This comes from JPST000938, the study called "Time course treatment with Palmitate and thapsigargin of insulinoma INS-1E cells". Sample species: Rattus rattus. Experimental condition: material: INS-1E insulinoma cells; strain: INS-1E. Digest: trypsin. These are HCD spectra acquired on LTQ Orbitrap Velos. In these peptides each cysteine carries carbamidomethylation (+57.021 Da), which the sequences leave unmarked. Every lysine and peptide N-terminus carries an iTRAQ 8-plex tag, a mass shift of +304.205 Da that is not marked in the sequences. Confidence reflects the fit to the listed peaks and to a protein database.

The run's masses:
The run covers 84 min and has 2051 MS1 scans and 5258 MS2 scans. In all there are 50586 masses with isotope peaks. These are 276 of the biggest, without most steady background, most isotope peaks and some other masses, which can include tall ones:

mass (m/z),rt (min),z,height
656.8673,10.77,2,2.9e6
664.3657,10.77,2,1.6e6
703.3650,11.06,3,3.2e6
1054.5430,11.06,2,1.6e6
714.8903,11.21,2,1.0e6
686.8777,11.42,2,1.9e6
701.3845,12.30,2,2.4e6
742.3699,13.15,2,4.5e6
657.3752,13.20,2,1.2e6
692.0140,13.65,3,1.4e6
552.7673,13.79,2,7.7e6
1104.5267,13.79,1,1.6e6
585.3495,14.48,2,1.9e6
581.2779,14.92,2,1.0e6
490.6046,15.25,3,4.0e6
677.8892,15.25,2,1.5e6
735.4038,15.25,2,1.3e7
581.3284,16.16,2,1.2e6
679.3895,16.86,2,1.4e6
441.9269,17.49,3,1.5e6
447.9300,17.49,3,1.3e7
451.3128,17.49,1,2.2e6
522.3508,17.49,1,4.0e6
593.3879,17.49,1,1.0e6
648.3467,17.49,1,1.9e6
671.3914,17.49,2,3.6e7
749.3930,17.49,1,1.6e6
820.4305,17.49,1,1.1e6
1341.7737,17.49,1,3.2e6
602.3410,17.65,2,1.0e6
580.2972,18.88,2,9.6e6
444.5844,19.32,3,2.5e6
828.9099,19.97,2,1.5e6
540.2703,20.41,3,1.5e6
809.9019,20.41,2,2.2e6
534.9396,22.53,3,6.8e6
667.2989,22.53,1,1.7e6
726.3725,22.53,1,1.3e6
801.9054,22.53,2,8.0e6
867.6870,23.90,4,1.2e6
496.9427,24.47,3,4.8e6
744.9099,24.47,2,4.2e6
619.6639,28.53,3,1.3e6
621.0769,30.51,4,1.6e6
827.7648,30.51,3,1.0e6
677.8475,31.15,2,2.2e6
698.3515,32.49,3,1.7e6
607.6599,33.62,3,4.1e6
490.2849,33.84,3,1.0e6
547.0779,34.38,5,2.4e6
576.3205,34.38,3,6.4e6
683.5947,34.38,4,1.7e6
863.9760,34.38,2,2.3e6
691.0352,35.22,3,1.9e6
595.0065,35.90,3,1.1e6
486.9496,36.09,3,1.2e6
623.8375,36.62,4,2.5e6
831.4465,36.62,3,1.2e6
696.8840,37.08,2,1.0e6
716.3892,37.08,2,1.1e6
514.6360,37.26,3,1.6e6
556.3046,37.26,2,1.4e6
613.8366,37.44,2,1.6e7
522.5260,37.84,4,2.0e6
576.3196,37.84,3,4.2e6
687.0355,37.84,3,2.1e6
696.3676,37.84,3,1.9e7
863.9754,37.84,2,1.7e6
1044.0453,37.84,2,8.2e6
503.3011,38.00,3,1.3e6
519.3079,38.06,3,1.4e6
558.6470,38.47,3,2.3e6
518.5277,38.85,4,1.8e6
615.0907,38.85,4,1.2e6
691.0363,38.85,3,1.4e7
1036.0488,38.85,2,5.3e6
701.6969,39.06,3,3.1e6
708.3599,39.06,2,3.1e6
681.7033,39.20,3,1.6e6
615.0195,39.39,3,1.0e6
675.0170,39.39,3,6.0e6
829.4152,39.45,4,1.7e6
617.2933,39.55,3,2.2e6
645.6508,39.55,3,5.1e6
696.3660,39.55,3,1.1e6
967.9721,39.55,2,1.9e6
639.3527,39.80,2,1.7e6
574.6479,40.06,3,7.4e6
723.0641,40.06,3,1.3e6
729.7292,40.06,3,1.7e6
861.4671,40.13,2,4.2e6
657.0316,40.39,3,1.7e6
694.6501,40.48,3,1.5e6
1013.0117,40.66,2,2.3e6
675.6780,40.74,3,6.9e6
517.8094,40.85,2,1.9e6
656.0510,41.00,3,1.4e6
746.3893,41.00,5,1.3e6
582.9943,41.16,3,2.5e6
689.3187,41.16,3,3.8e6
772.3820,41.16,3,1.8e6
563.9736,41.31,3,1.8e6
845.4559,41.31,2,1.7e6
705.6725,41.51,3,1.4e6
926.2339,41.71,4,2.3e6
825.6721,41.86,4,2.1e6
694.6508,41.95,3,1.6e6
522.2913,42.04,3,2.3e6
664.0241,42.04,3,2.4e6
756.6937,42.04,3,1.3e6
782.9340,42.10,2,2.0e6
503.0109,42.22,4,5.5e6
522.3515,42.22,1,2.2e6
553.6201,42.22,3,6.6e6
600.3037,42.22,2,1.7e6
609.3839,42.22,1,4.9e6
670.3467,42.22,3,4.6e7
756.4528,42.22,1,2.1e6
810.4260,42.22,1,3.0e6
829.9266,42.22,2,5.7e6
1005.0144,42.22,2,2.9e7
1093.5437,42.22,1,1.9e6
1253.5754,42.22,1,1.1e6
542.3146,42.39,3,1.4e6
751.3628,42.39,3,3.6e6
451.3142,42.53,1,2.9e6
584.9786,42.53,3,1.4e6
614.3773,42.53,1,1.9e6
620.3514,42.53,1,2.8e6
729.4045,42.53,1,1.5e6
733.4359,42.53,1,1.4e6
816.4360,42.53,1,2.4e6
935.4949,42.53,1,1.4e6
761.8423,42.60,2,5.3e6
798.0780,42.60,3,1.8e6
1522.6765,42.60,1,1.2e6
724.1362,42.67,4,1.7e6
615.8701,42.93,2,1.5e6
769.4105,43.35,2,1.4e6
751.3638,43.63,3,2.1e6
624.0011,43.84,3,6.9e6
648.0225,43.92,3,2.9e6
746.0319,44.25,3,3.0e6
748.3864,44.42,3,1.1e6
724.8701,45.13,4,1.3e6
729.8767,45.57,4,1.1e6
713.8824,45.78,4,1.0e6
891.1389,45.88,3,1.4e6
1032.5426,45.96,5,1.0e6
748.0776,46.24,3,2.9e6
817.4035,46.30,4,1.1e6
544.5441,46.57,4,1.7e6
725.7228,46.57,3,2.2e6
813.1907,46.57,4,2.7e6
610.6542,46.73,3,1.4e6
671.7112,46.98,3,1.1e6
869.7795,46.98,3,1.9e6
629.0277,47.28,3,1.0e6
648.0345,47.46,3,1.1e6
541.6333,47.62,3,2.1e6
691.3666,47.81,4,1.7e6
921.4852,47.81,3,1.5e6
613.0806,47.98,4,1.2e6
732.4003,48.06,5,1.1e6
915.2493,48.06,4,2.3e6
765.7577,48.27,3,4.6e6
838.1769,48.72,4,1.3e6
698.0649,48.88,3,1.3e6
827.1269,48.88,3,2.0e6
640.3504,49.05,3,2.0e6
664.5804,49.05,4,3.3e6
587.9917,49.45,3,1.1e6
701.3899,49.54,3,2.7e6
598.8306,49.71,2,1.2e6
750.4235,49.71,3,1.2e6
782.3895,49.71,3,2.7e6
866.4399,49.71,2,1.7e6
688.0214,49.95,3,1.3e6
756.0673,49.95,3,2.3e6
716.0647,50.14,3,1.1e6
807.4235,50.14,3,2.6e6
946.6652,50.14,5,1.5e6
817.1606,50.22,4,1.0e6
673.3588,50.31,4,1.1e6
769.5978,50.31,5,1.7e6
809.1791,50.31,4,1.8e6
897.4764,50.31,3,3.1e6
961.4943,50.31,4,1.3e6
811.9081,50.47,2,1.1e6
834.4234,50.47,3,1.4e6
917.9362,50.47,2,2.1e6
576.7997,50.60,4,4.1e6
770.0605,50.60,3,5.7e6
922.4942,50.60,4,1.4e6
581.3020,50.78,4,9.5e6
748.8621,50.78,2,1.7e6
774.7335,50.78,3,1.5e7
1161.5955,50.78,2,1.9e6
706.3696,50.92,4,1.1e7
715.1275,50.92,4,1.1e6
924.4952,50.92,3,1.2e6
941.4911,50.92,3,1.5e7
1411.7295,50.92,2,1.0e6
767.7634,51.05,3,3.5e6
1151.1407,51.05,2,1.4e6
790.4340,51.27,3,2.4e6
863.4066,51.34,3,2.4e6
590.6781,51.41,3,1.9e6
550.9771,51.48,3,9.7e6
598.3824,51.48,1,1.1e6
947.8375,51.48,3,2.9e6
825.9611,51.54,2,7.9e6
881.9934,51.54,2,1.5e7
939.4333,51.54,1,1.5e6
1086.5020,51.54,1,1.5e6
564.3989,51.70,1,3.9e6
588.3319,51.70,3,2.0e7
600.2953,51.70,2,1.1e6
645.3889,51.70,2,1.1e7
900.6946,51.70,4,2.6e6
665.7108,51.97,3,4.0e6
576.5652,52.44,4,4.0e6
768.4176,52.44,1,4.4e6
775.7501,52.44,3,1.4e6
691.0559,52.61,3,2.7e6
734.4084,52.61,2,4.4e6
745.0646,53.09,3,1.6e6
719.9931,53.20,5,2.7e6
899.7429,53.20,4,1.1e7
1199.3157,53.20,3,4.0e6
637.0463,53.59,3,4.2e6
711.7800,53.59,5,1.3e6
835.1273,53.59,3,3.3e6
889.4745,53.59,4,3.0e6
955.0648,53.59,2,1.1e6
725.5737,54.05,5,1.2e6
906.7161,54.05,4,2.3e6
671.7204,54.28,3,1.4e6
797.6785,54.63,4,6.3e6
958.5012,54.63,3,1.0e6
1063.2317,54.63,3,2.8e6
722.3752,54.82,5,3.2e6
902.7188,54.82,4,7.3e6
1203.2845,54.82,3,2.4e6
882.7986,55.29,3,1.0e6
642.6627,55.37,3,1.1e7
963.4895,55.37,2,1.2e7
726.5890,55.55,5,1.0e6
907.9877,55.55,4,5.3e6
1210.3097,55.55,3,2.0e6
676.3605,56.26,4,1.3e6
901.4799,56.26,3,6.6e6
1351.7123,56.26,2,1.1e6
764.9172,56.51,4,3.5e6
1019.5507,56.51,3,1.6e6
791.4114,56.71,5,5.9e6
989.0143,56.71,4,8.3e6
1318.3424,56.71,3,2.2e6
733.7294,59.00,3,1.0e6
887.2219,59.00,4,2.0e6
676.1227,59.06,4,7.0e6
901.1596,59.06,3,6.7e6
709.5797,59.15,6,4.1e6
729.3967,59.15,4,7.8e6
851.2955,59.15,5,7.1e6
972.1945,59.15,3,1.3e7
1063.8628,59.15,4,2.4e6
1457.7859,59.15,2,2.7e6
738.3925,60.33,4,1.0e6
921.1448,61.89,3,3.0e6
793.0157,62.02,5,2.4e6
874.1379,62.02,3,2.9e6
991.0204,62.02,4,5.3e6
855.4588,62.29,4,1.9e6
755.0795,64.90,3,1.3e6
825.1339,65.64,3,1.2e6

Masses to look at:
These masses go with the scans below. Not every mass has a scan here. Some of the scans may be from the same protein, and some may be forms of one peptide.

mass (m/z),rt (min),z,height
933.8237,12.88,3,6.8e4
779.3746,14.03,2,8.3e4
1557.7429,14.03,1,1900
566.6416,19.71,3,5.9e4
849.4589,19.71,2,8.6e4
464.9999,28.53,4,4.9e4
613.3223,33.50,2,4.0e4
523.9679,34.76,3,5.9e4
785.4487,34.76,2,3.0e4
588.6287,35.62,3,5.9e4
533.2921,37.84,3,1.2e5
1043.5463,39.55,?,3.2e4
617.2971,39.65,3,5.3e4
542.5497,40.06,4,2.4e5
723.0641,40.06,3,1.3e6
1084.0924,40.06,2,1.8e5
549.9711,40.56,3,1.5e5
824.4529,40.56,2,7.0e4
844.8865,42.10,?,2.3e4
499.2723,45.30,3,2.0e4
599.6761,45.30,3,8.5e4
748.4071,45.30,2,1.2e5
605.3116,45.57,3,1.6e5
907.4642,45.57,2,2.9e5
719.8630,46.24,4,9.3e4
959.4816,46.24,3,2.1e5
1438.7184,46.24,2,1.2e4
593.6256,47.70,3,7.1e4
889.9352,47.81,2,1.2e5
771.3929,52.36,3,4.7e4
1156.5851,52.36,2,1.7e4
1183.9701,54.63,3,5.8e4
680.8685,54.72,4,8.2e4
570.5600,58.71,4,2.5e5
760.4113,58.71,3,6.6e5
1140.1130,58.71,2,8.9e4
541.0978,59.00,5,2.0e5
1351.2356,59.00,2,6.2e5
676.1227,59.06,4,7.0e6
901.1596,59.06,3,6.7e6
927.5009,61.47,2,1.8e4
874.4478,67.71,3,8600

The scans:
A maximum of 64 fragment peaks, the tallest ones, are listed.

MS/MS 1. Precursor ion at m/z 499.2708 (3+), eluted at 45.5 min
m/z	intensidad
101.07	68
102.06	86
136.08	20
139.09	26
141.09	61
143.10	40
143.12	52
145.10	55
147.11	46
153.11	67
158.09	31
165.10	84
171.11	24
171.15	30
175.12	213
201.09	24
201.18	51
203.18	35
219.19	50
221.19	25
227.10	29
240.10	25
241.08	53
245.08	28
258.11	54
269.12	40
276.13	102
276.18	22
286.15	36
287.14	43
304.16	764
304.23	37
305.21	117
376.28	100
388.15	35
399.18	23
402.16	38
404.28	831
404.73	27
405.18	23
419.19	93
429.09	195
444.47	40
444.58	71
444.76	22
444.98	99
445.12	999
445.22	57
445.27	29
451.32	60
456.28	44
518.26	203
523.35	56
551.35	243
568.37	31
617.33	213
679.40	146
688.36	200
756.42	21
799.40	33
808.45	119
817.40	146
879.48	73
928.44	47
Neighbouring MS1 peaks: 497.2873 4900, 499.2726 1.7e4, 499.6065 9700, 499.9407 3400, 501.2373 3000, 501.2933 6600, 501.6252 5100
Proposed peptide: VFQEAVVDER
Posterior probability: 99%
From: Nonsense-mediated mRNA decay factor (Smg7, D4ACJ3, Rattus norvegicus)
Peak annotations: 175.12: y1; 304.16: y2; 419.19: y3; 518.26: y4; 617.33: y5; 688.36: y6; 817.40: y7; 404.28: b1; 551.35: b2; 679.40: b3; 808.45: b4; 879.48: b5; 158.09: y1-NH3; 286.15: y2-H2O; 287.14: y2-NH3; 402.16: y3-NH3; 799.40: y7-H2O; 928.44: y8-NH3; 523.35: a2; 143.12: internal AV-CO; 171.11: internal AV; 201.09: internal EA; 240.10: internal QE-H2O; 245.08: internal DE; 258.11: internal QE; 276.13: internal FQ; 405.18: internal FQE; 101.07: Q immonium; 102.06: E immonium; 305.21: whole tag

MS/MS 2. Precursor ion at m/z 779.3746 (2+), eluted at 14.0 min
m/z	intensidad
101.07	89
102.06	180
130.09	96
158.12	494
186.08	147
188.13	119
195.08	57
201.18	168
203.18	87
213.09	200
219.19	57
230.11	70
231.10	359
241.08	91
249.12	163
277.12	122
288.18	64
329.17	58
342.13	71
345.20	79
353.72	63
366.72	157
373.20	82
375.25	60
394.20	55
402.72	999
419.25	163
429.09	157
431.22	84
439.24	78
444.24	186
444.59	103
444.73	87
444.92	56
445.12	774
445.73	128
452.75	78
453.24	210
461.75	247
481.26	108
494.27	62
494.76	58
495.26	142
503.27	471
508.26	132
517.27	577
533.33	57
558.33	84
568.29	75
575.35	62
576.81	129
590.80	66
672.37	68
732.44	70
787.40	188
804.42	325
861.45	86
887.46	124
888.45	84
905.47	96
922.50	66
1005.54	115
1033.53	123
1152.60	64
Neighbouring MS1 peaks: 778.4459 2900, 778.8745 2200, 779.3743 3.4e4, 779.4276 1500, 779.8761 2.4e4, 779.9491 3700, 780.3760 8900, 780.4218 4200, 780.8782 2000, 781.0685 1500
Proposed peptide: NRNDTQFEET
Posterior probability: 99%
From: CD274 molecule (Cd274, A0ABK0LPZ6, Rattus norvegicus)
Peak annotations: 419.25: b1; 575.35: b2; 804.42: b4; 905.47: b5; 453.24: b5^2; 1033.53: b6; 517.27: b6^2; 590.80: b7^2; 102.06: y1-H2O; 231.10: y2-H2O; 558.33: b2-NH3; 672.37: b3-NH3; 787.40: b4-NH3; 887.46: b5-H2O; 444.24: b5-H2O^2; 508.26: b6-H2O^2; 1005.54: a6; 101.07: Q immonium; 444.73: b5-H2O^2 isotope; 888.45: b5-H2O isotope

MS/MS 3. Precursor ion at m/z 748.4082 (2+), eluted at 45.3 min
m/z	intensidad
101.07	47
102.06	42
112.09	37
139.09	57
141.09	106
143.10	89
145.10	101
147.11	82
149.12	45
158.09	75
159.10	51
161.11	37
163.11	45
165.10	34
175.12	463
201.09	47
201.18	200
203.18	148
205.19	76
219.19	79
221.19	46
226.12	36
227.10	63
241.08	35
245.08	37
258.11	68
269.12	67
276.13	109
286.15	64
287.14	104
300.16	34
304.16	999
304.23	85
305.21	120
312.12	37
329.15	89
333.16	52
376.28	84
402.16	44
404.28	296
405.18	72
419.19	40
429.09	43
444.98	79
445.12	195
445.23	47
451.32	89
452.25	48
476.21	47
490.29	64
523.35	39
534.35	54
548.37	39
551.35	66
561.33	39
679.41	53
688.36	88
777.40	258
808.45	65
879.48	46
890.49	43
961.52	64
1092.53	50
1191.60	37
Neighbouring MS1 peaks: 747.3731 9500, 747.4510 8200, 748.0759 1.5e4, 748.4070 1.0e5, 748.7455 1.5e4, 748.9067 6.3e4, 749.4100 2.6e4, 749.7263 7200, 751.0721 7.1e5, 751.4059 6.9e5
The same neutral mass as scan 1, in a different charge state and at about the same time. Shared peaks include that scan's b2, b3, b4, b5, y1, y2, y3 and y6.
Proposed peptide: VFQEAVVDER
Posterior probability: 99%
From: Nonsense-mediated mRNA decay factor (Smg7, D4ACJ3, Rattus norvegicus)
Peak annotations: 175.12: y1; 304.16: y2; 419.19: y3; 688.36: y6; 1092.53: y9; 404.28: b1; 551.35: b2; 679.41: b3; 808.45: b4; 879.48: b5; 158.09: y1-NH3; 286.15: y2-H2O; 287.14: y2-NH3; 402.16: y3-NH3; 300.16: y5-H2O^2; 961.52: b6-NH3; 376.28: a1; 523.35: a2; 201.09: internal EA; 245.08: internal DE; 258.11: internal QE; 276.13: internal FQ; 329.15: internal QEA; 405.18: internal FQE; 476.21: internal FQEA; 101.07: Q immonium; 102.06: E immonium; 112.09: R-NH3 immonium; 305.21: whole tag

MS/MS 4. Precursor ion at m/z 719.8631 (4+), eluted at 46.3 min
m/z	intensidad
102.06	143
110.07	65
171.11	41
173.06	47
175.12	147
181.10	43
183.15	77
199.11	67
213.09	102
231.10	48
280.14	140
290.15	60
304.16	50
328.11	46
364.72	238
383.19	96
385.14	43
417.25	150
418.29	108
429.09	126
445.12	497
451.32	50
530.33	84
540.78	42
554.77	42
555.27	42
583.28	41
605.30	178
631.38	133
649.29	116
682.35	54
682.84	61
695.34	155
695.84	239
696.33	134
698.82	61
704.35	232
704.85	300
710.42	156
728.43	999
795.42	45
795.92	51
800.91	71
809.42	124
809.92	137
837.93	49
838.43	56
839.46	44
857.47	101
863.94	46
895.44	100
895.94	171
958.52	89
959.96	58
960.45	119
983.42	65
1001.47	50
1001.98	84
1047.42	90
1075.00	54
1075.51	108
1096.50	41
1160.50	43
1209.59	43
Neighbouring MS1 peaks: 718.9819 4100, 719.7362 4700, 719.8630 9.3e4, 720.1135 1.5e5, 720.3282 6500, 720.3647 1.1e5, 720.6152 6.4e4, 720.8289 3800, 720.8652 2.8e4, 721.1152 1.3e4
Proposed peptide: LYDM(ox)QHTPTPIGDETEPTIIER
Posterior probability: 99%
From: Meiosis regulator for oocyte development (Mios, D3Z9C0, Rattus norvegicus)
Peak annotations: 175.12: y1; 304.16: y2; 417.25: y3; 530.33: y4; 631.38: y5; 728.43: y6; 364.72: y6^2; 857.47: y7; 958.52: y8; 418.29: b1; 554.77: b6^2; 1209.59: b7; 605.30: b7^2; 704.35: b9^2; 809.42: b11^2; 837.93: b12^2; 895.44: b13^2; 959.96: b14^2; 1075.00: b16^2; 710.42: y6-H2O; 839.46: y7-H2O; 695.34: b9-H2O^2; 1001.47: b15-H2O^2; 1001.98: b15-NH3^2; 171.11: internal IG; 173.06: internal GD; 181.10: internal TP-H2O; 199.11: internal TP; 213.09: internal ET-H2O; 231.10: internal ET; 383.19: internal PIGD; 102.06: E immonium; 110.07: H immonium; 555.27: b6^2 isotope; 695.84: b9-H2O^2 isotope; 704.85: b9^2 isotope; 809.92: b11^2 isotope; 838.43: b12^2 isotope; 895.94: b13^2 isotope; 960.45: b14^2 isotope; 1075.51: b16^2 isotope

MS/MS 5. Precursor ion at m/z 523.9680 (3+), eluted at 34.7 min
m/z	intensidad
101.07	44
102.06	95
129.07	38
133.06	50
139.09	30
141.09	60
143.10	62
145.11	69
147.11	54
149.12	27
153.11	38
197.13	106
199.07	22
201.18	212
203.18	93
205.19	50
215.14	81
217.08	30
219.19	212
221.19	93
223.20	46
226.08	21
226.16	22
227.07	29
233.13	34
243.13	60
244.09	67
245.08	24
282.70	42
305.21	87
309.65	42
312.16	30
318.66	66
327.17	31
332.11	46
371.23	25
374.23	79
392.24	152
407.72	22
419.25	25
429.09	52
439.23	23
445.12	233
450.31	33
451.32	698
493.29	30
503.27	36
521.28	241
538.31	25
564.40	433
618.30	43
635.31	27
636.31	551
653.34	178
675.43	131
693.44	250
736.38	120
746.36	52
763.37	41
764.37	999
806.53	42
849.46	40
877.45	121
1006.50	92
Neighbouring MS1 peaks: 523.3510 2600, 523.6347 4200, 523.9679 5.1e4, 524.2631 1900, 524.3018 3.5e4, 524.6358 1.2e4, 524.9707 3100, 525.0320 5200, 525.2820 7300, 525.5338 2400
Proposed peptide: SEDQIELK
Posterior probability: 99%
From: Regulation of nuclear pre-mRNA domain containing 2 (Rprd2, A0A0G2JTD1, Rattus norvegicus)
Peak annotations: 451.32: y1; 226.16: y1^2; 564.40: y2; 282.70: y2^2; 693.44: y3; 806.53: y4; 392.24: b1; 521.28: b2; 636.31: b3; 764.37: b4; 877.45: b5; 1006.50: b6; 675.43: y3-H2O; 503.27: b2-H2O; 618.30: b3-H2O; 746.36: b4-H2O; 493.29: a2; 736.38: a4; 849.46: a5; 215.14: internal IE-CO; 217.08: internal ED-CO; 227.07: internal ED-H2O; 243.13: internal IE; 244.09: internal DQ; 245.08: internal ED; 101.07: Q immonium; 102.06: E immonium; 305.21: whole tag

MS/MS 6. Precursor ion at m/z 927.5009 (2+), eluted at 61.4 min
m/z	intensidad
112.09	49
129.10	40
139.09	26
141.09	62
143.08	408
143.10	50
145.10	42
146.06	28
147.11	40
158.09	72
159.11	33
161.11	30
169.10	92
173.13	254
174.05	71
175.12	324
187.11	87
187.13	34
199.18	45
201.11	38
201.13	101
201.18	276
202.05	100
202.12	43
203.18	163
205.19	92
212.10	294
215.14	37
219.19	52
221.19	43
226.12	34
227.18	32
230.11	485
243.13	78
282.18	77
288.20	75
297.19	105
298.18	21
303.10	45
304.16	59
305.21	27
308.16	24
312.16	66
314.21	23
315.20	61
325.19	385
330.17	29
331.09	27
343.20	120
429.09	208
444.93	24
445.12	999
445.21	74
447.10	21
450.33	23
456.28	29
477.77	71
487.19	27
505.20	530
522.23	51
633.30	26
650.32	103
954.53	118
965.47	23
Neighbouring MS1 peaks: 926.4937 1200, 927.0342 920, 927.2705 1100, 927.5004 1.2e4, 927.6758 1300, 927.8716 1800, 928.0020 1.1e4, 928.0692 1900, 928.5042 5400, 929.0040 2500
Proposed peptide: unidentified

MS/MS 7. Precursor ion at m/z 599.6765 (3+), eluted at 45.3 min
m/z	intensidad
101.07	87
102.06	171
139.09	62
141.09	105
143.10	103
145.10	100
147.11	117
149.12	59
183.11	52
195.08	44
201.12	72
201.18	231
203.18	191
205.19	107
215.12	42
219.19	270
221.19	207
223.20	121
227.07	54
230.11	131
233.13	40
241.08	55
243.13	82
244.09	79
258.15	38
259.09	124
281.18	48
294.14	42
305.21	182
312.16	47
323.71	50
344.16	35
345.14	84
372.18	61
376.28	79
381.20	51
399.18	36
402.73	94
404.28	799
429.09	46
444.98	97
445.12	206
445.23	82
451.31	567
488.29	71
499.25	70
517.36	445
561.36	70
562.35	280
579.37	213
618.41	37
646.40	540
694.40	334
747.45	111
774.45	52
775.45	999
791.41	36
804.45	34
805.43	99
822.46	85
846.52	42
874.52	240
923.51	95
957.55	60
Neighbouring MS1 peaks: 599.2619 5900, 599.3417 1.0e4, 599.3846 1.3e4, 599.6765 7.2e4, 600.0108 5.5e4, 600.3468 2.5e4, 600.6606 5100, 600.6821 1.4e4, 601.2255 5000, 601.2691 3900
Proposed peptide: VIEEVTQDQK
Posterior probability: 99%
From: Conserved oligomeric Golgi complex subunit 1 (Cog1, A0A8I6AFV4, Rattus norvegicus)
Peak annotations: 451.31: y1; 579.37: y2; 694.40: y3; 822.46: y4; 923.51: y5; 404.28: b1; 517.36: b2; 646.40: b3; 775.45: b4; 874.52: b5; 561.36: y2-H2O; 562.35: y2-NH3; 804.45: y4-H2O; 805.43: y4-NH3; 402.73: y4-H2O^2; 957.55: b6-H2O; 376.28: a1; 618.41: a3; 747.45: a4; 846.52: a5; 183.11: internal VT-H2O; 201.12: internal VT; 230.11: internal TQ; 241.08: internal EE-H2O; 243.13: internal IE; 244.09: internal QD; 259.09: internal EE; 345.14: internal TQD; 372.18: internal IEE; 101.07: Q immonium; 102.06: E immonium; 305.21: whole tag

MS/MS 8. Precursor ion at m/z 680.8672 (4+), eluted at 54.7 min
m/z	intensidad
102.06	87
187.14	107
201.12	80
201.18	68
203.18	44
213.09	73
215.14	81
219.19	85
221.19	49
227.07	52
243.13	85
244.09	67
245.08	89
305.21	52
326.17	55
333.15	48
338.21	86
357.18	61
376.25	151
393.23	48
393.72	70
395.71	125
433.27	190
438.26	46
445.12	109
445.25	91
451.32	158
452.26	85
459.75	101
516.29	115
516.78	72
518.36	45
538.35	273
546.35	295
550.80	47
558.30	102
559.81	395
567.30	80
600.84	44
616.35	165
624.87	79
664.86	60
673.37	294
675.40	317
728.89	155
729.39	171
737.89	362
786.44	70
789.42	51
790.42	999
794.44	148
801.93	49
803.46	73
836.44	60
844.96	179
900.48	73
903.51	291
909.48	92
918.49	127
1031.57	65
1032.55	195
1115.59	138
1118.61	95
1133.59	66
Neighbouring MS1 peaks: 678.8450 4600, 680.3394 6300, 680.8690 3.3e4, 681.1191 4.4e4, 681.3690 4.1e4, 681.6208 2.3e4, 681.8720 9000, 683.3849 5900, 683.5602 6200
Proposed peptide: AGIEDIETLENLSLDQHSK
Posterior probability: 99%
From: PDZ domain-containing protein 8 (Pdzd8, D3ZXY2, Rattus norvegicus)
Peak annotations: 451.32: y1; 538.35: y2; 338.21: y3^2; 803.46: y4; 918.49: y5; 459.75: y5^2; 1031.57: y6; 516.29: y6^2; 1118.61: y7; 559.81: y7^2; 616.35: y8^2; 673.37: y9^2; 737.89: y10^2; 794.44: y11^2; 844.96: y12^2; 909.48: y13^2; 376.25: b1; 433.27: b2; 546.35: b3; 675.40: b4; 790.42: b5; 903.51: b6; 1032.55: b7; 1133.59: b8; 786.44: y4-NH3; 393.23: y4-H2O^2; 393.72: y4-NH3^2; 900.48: y5-H2O; 550.80: y7-H2O^2; 664.86: y9-NH3^2; 728.89: y10-H2O^2; 729.39: y10-NH3^2; 836.44: y12-NH3^2; 1115.59: b8-H2O; 518.36: a3; 187.14: internal TL-CO; 201.12: internal LS; 215.14: internal TL; 227.07: internal ED-H2O; 243.13: internal IE; 244.09: internal EN; 245.08: internal ED; 357.18: internal LEN; 102.06: E immonium; 305.21: whole tag; 516.78: y6^2 isotope

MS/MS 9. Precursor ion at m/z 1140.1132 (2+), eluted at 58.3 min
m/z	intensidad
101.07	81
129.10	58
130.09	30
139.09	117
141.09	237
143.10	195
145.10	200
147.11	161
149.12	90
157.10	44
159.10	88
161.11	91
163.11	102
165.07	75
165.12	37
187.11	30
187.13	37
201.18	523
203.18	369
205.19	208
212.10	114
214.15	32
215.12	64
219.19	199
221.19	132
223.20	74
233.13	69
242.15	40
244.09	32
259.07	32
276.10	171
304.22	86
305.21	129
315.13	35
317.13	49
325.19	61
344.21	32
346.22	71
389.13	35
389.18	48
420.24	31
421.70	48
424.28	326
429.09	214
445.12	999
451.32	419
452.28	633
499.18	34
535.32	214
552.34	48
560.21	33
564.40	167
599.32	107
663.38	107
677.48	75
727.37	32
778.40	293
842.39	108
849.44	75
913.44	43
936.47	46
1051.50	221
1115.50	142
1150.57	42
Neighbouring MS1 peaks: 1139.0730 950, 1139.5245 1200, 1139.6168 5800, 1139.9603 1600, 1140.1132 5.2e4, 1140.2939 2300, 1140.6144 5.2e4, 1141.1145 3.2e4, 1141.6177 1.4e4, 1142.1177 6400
Proposed peptide: FM(ox)QDASDVM(ox)QLLLK
Posterior probability: 99%
From: Importin 5 (Ipo5, A0ABK0LAL4, Rattus norvegicus)
Peak annotations: 451.32: y1; 564.40: y2; 677.48: y3; 452.28: b1; 599.32: b2; 727.37: b3; 842.39: b4; 913.44: b5; 1115.50: b7; 535.32: b2-CH4SO; 663.38: b3-CH4SO; 778.40: b4-CH4SO; 849.44: b5-CH4SO; 936.47: b6-CH4SO; 1051.50: b7-CH4SO; 1150.57: b8-CH4SO; 424.28: a1; 315.13: internal QDA; 389.13: internal DASD; 389.18: internal M(ox)QL; 101.07: Q immonium; 305.21: whole tag

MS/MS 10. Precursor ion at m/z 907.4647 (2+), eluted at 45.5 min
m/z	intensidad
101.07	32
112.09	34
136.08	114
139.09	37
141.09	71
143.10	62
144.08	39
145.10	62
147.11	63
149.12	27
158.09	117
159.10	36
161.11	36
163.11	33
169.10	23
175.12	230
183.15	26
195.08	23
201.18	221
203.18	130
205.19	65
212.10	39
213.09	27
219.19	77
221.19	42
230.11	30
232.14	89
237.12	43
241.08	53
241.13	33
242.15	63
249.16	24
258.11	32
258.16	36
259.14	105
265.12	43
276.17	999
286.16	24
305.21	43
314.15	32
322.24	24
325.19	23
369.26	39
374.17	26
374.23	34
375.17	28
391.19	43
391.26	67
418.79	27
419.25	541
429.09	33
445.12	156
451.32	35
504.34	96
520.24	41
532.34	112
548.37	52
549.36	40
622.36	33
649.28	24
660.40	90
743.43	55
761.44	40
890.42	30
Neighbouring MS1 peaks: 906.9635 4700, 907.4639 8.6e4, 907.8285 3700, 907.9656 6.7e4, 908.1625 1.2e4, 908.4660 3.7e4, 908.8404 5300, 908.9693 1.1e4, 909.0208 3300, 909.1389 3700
Proposed peptide: NLQTYLQEEDTR
Posterior probability: 99%
From: Nipped-B protein (Nipbl, A0A0G2K0J4, Rattus norvegicus)
Peak annotations: 175.12: y1; 276.17: y2; 391.19: y3; 520.24: y4; 649.28: y5; 890.42: y7; 419.25: b1; 532.34: b2; 660.40: b3; 761.44: b4; 158.09: y1-NH3; 258.16: y2-H2O; 259.14: y2-NH3; 374.17: y3-NH3; 743.43: b4-H2O; 391.26: a1; 504.34: a2; 212.10: internal QT-H2O; 230.11: internal QT; 237.12: internal TY-CO; 242.15: internal LQ; 258.11: internal QE; 265.12: internal TY; 101.07: Q immonium; 112.09: R-NH3 immonium; 136.08: Y immonium; 305.21: whole tag

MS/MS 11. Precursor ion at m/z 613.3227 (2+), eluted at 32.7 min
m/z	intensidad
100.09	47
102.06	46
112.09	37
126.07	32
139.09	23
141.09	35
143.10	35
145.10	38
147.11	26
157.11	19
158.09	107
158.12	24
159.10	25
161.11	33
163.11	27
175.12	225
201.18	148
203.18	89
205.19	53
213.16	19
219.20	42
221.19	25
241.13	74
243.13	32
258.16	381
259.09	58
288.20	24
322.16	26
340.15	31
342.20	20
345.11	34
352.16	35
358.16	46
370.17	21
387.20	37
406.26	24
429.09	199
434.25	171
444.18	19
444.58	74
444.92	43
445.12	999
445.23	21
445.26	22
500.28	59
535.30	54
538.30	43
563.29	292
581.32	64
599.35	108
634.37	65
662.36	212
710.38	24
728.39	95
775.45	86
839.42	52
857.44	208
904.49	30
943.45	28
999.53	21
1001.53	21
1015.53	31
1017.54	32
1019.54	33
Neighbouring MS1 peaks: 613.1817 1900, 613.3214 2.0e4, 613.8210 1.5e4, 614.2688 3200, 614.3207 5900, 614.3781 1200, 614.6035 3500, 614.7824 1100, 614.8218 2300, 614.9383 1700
Proposed peptide: EEVLEM(ox)R
Posterior probability: 95%
From: Transforming, acidic coiled-coil containing protein 1 (Tacc1, A0ABK0LGK2, Rattus norvegicus)
Peak annotations: 175.12: y1; 322.16: y2; 434.25: b1; 563.29: b2; 662.36: b3; 775.45: b4; 904.49: b5; 157.11: y1-H2O; 158.09: y1-NH3; 258.16: y2-CH4SO; 387.20: y3-CH4SO; 500.28: y4-CH4SO; 599.35: y5-CH4SO; 728.39: y6-CH4SO; 406.26: a1; 535.30: a2; 634.37: a3; 581.32: parent-CH4SO^2; 342.20: internal EVL; 102.06: E immonium; 112.09: R-NH3 immonium

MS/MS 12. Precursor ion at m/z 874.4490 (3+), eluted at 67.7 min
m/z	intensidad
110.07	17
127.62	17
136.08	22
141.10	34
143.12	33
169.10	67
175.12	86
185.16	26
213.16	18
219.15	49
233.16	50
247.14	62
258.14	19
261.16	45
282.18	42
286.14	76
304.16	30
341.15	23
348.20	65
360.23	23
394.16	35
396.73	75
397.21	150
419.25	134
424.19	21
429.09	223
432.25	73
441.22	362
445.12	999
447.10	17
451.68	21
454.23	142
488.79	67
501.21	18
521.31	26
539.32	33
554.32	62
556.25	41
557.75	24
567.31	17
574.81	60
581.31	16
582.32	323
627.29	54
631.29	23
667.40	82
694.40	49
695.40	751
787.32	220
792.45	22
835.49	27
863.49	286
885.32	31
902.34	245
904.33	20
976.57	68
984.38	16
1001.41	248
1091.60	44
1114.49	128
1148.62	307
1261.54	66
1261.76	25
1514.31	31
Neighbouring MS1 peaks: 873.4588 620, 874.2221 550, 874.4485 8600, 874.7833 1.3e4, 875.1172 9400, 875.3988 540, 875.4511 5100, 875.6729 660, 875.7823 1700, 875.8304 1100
Proposed peptide: no reliable match

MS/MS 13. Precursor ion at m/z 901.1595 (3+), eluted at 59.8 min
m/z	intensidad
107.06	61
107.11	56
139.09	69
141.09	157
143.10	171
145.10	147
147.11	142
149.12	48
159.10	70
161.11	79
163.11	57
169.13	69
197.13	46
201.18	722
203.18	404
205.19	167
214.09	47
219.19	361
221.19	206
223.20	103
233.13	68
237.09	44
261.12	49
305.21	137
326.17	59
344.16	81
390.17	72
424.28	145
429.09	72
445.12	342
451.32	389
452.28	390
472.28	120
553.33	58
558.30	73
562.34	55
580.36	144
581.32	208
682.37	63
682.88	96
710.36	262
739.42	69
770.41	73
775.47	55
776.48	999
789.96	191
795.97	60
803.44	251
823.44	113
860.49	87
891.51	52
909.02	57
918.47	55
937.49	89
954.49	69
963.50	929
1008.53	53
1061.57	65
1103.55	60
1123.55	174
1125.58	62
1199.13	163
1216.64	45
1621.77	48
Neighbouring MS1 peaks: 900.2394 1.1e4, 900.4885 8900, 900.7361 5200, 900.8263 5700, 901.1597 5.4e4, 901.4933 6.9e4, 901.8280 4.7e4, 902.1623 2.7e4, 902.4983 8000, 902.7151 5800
Proposed peptide: FEELNADLFRGTLDPVEK
Posterior probability: 99%
From: Heat shock cognate 71 kDa protein (Hspa8, P63018, Rattus norvegicus)
Peak annotations: 451.32: y1; 580.36: y2; 776.48: y4; 891.51: y5; 553.33: y7^2; 789.96: y11^2; 1125.58: y17^2; 452.28: b1; 581.32: b2; 710.36: b3; 823.44: b4; 937.49: b5; 1008.53: b6; 1123.55: b7; 770.41: b10^2; 963.50: b14^2; 1061.57: b16^2; 562.34: y2-H2O; 954.49: b14-H2O^2; 424.28: a1; 682.37: a3; 169.13: internal PV-CO; 197.13: internal PV; 326.17: internal LDP; 305.21: whole tag

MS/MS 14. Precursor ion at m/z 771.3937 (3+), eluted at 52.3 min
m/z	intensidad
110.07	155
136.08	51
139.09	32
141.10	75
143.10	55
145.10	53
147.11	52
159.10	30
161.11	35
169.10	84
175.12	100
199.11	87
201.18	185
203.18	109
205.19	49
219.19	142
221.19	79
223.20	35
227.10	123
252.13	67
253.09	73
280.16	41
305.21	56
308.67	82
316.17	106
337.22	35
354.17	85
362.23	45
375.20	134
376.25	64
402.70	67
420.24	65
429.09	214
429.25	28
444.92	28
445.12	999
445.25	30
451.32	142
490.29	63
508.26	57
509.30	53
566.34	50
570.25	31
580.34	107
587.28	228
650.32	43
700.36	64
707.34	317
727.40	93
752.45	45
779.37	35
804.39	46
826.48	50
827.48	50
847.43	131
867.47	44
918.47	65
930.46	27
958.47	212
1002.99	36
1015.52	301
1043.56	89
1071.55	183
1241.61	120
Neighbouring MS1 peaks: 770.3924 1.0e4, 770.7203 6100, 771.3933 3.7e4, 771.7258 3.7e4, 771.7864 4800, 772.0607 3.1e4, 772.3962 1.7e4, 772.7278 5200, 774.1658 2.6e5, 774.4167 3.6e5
Proposed peptide: ANCGPPGLPEPAFLPDAER
Posterior probability: 99%
From: Centrosomal protein 170B (Cep170b, D4A1G8, Rattus norvegicus)
Peak annotations: 175.12: y1; 375.20: y3; 587.28: y5; 700.36: y6; 847.43: y7; 918.47: y8; 1015.52: y9; 508.26: y9^2; 1241.61: y11; 376.25: b1; 490.29: b2; 650.32: b3; 707.34: b4; 804.39: b5; 958.47: b7; 1071.55: b8; 570.25: y5-NH3; 1043.56: a8; 252.13: internal GPP; 316.17: internal PAF; 429.25: internal PAFL; 305.21: whole tag

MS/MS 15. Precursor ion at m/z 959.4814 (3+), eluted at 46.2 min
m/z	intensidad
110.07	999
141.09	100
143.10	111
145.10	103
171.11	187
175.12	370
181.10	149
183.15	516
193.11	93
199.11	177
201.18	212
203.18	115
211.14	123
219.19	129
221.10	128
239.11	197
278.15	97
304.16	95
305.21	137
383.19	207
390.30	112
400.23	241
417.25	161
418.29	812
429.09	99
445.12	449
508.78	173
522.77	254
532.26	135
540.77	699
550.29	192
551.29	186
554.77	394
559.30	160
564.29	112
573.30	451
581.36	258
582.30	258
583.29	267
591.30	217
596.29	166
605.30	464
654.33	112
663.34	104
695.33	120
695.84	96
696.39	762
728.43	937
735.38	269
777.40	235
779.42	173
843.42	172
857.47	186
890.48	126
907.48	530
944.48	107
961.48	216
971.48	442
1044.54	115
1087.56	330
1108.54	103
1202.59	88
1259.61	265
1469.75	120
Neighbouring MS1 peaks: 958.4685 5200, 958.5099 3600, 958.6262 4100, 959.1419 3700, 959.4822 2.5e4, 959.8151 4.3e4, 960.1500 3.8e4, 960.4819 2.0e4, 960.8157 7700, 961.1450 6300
Same neutral mass as scan 4, at another charge and at about the same time. Recurring here: scan 4's b1, b6^2, b7^2, y1, y2, y3, y6 and y7.
Proposed peptide: LYDM(ox)QHTPTPIGDETEPTIIER
Posterior probability: 99%
From: Meiosis regulator for oocyte development (Mios, D3Z9C0, Rattus norvegicus)
Peak annotations: 175.12: y1; 304.16: y2; 417.25: y3; 728.43: y6; 857.47: y7; 1087.56: y9; 1202.59: y10; 1259.61: y11; 1469.75: y13; 735.38: y13^2; 418.29: b1; 581.36: b2; 696.39: b3; 843.42: b4; 971.48: b5; 1108.54: b6; 554.77: b6^2; 605.30: b7^2; 944.48: y17-H2O^2; 779.42: b4-CH4SO; 907.48: b5-CH4SO; 1044.54: b6-CH4SO; 596.29: b7-H2O^2; 390.30: a1; 171.11: internal IG; 181.10: internal TP-H2O; 183.15: internal PI-CO; 199.11: internal TP; 211.14: internal PI; 221.10: internal HT-H2O; 239.11: internal HT; 383.19: internal PIGD; 110.07: H immonium; 305.21: whole tag

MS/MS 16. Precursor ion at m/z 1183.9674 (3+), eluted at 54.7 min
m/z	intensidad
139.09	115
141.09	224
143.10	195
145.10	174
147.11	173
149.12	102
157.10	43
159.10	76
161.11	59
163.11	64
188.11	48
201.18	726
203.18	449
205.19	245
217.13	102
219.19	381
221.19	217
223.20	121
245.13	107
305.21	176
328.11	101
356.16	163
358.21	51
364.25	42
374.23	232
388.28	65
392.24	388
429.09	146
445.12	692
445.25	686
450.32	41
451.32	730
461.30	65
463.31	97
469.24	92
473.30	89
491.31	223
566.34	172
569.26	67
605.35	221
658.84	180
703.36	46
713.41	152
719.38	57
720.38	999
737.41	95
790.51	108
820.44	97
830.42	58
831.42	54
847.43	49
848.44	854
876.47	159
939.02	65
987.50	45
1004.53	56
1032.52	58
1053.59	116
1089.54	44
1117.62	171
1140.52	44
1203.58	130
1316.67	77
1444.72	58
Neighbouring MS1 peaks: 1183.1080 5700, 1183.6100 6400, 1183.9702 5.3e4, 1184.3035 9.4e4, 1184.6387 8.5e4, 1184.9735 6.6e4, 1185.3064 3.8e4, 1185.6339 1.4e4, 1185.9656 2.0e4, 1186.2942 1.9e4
Proposed peptide: SVNDQPSGNLPFLKPDDIQYFDK
Posterior probability: 99%
From: Splicing factor 3B subunit 1 (Sf3b1, G3V7T6, Rattus norvegicus)
Peak annotations: 451.32: y1; 566.34: y2; 713.41: y3; 876.47: y4; 1004.53: y5; 1117.62: y6; 1444.72: y9; 939.02: y10^2; 392.24: b1; 491.31: b2; 605.35: b3; 720.38: b4; 848.44: b5; 1032.52: b7; 1089.54: b8; 1203.58: b9; 1316.67: b10; 1053.59: b14^2; 987.50: y5-NH3; 473.30: b2-H2O; 703.36: b4-NH3; 830.42: b5-H2O; 831.42: b5-NH3; 364.25: a1; 463.31: a2; 820.44: a5; 217.13: internal PF-CO; 245.13: internal PF; 328.11: internal PDD; 356.16: internal PSGN; 358.21: internal LPF; 469.24: internal PSGNL; 569.26: internal PDDIQ; 790.51: internal PFLK; 305.21: whole tag

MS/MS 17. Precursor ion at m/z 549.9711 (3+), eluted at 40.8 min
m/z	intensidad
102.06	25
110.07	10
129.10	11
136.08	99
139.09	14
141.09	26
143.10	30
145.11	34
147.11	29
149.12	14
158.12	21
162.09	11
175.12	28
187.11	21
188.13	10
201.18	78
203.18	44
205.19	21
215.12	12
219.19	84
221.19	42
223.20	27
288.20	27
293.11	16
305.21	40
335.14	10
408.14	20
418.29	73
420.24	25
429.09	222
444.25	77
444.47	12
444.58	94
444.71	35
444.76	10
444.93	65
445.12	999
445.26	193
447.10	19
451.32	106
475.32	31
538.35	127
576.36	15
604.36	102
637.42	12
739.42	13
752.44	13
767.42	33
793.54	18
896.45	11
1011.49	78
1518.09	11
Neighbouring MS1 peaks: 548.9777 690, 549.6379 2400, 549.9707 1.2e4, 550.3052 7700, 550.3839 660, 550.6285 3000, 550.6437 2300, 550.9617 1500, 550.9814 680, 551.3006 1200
Proposed peptide: LGEYEDVSK
Posterior probability: 99%
From: Tubulin-folding cofactor B (Tbcb, Q1RP74, Rattus norvegicus)
Peak annotations: 451.32: y1; 538.35: y2; 637.42: y3; 752.44: y4; 418.29: b1; 475.32: b2; 604.36: b3; 767.42: b4; 1011.49: b6; 576.36: a3; 739.42: a4; 408.14: internal YED; 102.06: E immonium; 136.08: Y immonium; 305.21: whole tag

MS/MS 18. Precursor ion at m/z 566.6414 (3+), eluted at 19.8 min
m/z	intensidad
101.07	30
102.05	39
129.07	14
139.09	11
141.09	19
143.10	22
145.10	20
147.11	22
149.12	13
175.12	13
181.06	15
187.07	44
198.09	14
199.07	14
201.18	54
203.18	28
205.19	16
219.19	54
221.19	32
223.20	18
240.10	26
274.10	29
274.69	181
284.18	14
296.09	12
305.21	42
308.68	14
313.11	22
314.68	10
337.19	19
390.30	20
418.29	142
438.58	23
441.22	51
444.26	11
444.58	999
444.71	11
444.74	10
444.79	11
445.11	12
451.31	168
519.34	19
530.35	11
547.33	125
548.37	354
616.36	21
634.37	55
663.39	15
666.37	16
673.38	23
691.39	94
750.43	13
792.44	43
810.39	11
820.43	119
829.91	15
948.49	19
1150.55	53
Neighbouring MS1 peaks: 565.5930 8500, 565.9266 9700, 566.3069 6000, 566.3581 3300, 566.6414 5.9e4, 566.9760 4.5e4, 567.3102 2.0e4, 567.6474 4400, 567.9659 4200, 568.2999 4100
Proposed peptide: LESGEQSDPK
Posterior probability: 99%
From: Treacher Collins Franceschetti syndrome 1, homolog (Predicted), isoform CRA_a (Tcof1_predicted, A6IXE0, Rattus norvegicus)
Peak annotations: 451.31: y1; 548.37: y2; 274.69: y2^2; 663.39: y3; 750.43: y4; 418.29: b1; 547.33: b2; 634.37: b3; 691.39: b4; 820.43: b5; 948.49: b6; 1150.55: b8; 530.35: y2-H2O; 616.36: b3-H2O; 673.38: b4-H2O; 390.30: a1; 519.34: a2; 792.44: a5; 187.07: internal GE; 274.10: internal ESG; 101.07: Q immonium; 102.05: E immonium; 305.21: whole tag

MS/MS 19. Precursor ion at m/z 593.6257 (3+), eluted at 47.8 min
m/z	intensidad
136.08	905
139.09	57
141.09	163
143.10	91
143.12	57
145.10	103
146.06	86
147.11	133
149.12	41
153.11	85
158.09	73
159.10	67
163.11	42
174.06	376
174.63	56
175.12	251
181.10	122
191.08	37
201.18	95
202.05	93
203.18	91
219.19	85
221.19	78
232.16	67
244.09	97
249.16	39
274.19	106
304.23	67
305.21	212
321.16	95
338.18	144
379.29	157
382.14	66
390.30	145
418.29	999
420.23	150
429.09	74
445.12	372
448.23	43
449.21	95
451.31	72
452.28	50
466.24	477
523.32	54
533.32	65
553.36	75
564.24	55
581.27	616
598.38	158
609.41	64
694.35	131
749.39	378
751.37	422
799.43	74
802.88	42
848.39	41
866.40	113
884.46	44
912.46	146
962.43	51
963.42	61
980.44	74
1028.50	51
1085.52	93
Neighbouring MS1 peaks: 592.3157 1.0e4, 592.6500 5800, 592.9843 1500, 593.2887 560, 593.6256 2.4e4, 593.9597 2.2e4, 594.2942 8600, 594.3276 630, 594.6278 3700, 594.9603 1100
Proposed peptide: IYW(diox)NDGLDQYR
Posterior probability: 90%
From: Bifunctional 3'-phosphoadenosine 5'-phosphosulfate synthase 1 (Papss1, A0A0G2K0L0, Rattus norvegicus)
Peak annotations: 175.12: y1; 338.18: y2; 466.24: y3; 581.27: y4; 694.35: y5; 751.37: y6; 866.40: y7; 980.44: y8; 418.29: b1; 799.43: b3; 1028.50: b5; 1085.52: b6; 158.09: y1-NH3; 321.16: y2-NH3; 448.23: y3-H2O; 449.21: y3-NH3; 564.24: y4-NH3; 848.39: y7-H2O; 962.43: y8-H2O; 963.42: y8-NH3; 390.30: a1; 553.36: a2; 244.09: internal DQ; 382.14: internal YW(diox); 136.08: Y immonium; 305.21: whole tag

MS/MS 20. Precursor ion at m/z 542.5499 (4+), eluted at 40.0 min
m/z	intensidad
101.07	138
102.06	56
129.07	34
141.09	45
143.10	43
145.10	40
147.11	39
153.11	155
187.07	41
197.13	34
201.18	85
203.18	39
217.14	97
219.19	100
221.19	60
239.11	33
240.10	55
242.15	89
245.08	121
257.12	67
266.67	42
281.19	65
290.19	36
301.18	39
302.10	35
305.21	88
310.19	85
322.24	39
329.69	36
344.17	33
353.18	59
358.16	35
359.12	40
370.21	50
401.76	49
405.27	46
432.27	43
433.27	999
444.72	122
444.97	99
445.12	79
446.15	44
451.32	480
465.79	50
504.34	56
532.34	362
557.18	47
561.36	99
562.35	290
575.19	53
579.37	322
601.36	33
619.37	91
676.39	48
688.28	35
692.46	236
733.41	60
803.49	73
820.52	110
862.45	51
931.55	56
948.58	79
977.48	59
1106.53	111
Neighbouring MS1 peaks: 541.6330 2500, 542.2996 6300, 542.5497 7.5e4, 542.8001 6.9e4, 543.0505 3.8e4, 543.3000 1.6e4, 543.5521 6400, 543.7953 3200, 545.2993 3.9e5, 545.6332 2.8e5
Proposed peptide: QVSGGEDEIQQLQK
Posterior probability: 99%
From: Nipped-B protein (Nipbl, A0A0G2K0J4, Rattus norvegicus)
Peak annotations: 451.32: y1; 579.37: y2; 290.19: y2^2; 692.46: y3; 820.52: y4; 948.58: y5; 433.27: b1; 532.34: b2; 619.37: b3; 676.39: b4; 733.41: b5; 862.45: b6; 977.48: b7; 1106.53: b8; 561.36: y2-H2O; 562.35: y2-NH3; 803.49: y4-NH3; 931.55: y5-NH3; 601.36: b3-H2O; 405.27: a1; 504.34: a2; 187.07: internal GE; 242.15: internal IQ; 245.08: internal ED; 257.12: internal QQ; 302.10: internal GED; 358.16: internal DEI; 359.12: internal GGED; 370.21: internal IQQ; 101.07: Q immonium; 102.06: E immonium; 305.21: whole tag

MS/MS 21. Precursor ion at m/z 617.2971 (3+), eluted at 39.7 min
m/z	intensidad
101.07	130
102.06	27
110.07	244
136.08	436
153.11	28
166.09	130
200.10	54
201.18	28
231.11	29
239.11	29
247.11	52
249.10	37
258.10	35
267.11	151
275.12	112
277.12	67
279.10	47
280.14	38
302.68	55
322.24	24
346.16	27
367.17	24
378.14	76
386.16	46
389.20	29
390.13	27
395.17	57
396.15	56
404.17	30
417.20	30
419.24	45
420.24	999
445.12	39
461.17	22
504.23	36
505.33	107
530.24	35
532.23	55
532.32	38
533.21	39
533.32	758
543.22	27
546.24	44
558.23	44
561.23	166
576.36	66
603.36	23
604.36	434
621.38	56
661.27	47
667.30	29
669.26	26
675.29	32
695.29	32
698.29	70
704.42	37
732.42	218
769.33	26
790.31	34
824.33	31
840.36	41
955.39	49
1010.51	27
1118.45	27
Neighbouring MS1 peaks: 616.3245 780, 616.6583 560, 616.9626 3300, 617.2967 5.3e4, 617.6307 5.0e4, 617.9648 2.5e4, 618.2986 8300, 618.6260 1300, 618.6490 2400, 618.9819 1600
Proposed peptide: not identified

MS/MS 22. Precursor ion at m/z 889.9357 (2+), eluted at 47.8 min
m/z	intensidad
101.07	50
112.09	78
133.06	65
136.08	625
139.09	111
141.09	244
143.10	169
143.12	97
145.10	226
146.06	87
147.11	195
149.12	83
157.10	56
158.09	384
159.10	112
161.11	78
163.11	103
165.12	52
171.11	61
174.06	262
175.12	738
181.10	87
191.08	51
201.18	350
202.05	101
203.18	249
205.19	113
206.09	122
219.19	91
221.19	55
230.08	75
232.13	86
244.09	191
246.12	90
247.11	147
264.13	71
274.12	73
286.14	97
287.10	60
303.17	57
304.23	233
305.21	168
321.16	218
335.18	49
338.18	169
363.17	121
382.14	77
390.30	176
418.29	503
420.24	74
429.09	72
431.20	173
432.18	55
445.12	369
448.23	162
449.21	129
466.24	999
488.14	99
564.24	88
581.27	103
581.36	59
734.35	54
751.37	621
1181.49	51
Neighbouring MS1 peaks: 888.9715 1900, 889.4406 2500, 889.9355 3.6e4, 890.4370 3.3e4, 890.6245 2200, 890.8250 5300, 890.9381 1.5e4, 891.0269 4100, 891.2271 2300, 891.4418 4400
Same neutral mass as scan 19, at another charge and at about the same time. Shared peaks include that scan's b1, y1, y2, y3, y4 and y6.
Proposed peptide: IYW(diox)NDGLDQYR
Posterior probability: 85%
From: Bifunctional 3'-phosphoadenosine 5'-phosphosulfate synthase 1 (Papss1, A0A0G2K0L0, Rattus norvegicus)
Peak annotations: 175.12: y1; 338.18: y2; 466.24: y3; 581.27: y4; 751.37: y6; 418.29: b1; 581.36: b2; 158.09: y1-NH3; 321.16: y2-NH3; 448.23: y3-H2O; 449.21: y3-NH3; 564.24: y4-NH3; 734.35: y6-NH3; 1181.49: y9-NH3; 390.30: a1; 143.12: internal GL-CO; 171.11: internal GL; 230.08: internal ND; 244.09: internal DQ; 286.14: internal DGL; 287.10: internal NDG; 382.14: internal YW(diox); 101.07: Q immonium; 112.09: R-NH3 immonium; 136.08: Y immonium; 305.21: whole tag

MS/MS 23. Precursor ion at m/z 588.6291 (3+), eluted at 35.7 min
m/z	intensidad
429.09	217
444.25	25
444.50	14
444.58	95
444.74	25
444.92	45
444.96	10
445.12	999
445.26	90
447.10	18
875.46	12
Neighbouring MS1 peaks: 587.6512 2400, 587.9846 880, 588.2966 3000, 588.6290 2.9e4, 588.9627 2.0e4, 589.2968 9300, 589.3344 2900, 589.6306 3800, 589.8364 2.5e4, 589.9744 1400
Proposed peptide: unidentified

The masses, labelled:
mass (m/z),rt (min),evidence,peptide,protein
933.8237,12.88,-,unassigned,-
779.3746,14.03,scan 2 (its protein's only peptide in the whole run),NRNDTQFEET,Cd274 (rests on one peptide)
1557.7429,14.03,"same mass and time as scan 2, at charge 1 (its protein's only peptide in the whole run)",NRNDTQFEET,Cd274 (rests on one peptide)
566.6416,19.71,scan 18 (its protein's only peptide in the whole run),LESGEQSDPK,"Treacher Collins Franceschetti syndrome 1, homolog (Predicted), isoform CRA_a (A6IXE0) (rests on one peptide)"
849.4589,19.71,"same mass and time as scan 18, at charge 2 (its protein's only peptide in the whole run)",LESGEQSDPK,"Treacher Collins Franceschetti syndrome 1, homolog (Predicted), isoform CRA_a (A6IXE0) (rests on one peptide)"
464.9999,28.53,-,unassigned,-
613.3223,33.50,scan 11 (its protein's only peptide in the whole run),EEVLEM(ox)R,Tacc1 (rests on one peptide)
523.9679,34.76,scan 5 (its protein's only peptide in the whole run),SEDQIELK,Rprd2 (rests on one peptide)
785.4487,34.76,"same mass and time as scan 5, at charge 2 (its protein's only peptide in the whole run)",SEDQIELK,Rprd2 (rests on one peptide)
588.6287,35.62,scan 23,unassigned,-
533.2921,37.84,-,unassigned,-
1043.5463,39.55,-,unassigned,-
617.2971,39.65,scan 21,unassigned,-
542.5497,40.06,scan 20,QVSGGEDEIQQLQK,Nipbl
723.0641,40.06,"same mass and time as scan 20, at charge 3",QVSGGEDEIQQLQK,Nipbl
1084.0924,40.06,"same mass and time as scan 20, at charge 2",QVSGGEDEIQQLQK,Nipbl
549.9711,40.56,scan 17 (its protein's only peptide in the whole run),LGEYEDVSK,Tbcb (rests on one peptide)
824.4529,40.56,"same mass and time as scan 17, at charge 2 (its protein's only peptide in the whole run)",LGEYEDVSK,Tbcb (rests on one peptide)
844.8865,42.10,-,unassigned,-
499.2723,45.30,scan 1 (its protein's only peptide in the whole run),VFQEAVVDER,Smg7 (rests on one peptide)
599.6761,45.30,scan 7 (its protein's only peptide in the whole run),VIEEVTQDQK,Cog1 (rests on one peptide)
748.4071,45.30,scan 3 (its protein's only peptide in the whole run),VFQEAVVDER,Smg7 (rests on one peptide)
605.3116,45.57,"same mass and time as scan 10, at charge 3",NLQTYLQEEDTR,Nipbl
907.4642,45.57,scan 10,NLQTYLQEEDTR,Nipbl
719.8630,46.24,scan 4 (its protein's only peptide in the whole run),LYDM(ox)QHTPTPIGDETEPTIIER,Mios (rests on one peptide)
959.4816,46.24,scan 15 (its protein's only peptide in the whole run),LYDM(ox)QHTPTPIGDETEPTIIER,Mios (rests on one peptide)
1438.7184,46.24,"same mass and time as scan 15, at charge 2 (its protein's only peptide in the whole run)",LYDM(ox)QHTPTPIGDETEPTIIER,Mios (rests on one peptide)
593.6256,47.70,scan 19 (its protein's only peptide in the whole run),IYW(diox)NDGLDQYR,Papss1 (rests on one peptide)
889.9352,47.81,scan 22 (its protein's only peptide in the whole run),IYW(diox)NDGLDQYR,Papss1 (rests on one peptide)
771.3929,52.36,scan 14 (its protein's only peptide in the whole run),ANCGPPGLPEPAFLPDAER,Cep170b (rests on one peptide)
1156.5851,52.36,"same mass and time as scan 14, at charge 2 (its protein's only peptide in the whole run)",ANCGPPGLPEPAFLPDAER,Cep170b (rests on one peptide)
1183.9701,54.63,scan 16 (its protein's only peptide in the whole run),SVNDQPSGNLPFLKPDDIQYFDK,Sf3b1 (rests on one peptide)
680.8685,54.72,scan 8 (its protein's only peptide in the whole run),AGIEDIETLENLSLDQHSK,Pdzd8 (rests on one peptide)
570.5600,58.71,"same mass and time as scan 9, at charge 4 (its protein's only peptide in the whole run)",FM(ox)QDASDVM(ox)QLLLK,Ipo5 (rests on one peptide)
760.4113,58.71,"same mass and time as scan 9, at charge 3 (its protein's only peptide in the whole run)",FM(ox)QDASDVM(ox)QLLLK,Ipo5 (rests on one peptide)
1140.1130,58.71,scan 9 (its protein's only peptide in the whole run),FM(ox)QDASDVM(ox)QLLLK,Ipo5 (rests on one peptide)
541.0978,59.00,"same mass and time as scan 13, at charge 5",FEELNADLFRGTLDPVEK,Hspa8
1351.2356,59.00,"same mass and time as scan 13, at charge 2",FEELNADLFRGTLDPVEK,Hspa8
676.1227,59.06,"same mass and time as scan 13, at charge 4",FEELNADLFRGTLDPVEK,Hspa8
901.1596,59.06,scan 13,FEELNADLFRGTLDPVEK,Hspa8
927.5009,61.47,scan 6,unassigned,-
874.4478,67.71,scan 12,unassigned,-

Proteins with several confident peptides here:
- Scans 10 and 20: 2 peptides of Nipped-B protein (Nipbl, A0A0G2K0J4, Rattus norvegicus). These scans cover residues 1634-1647 and 2230-2241 of its 2798 residues.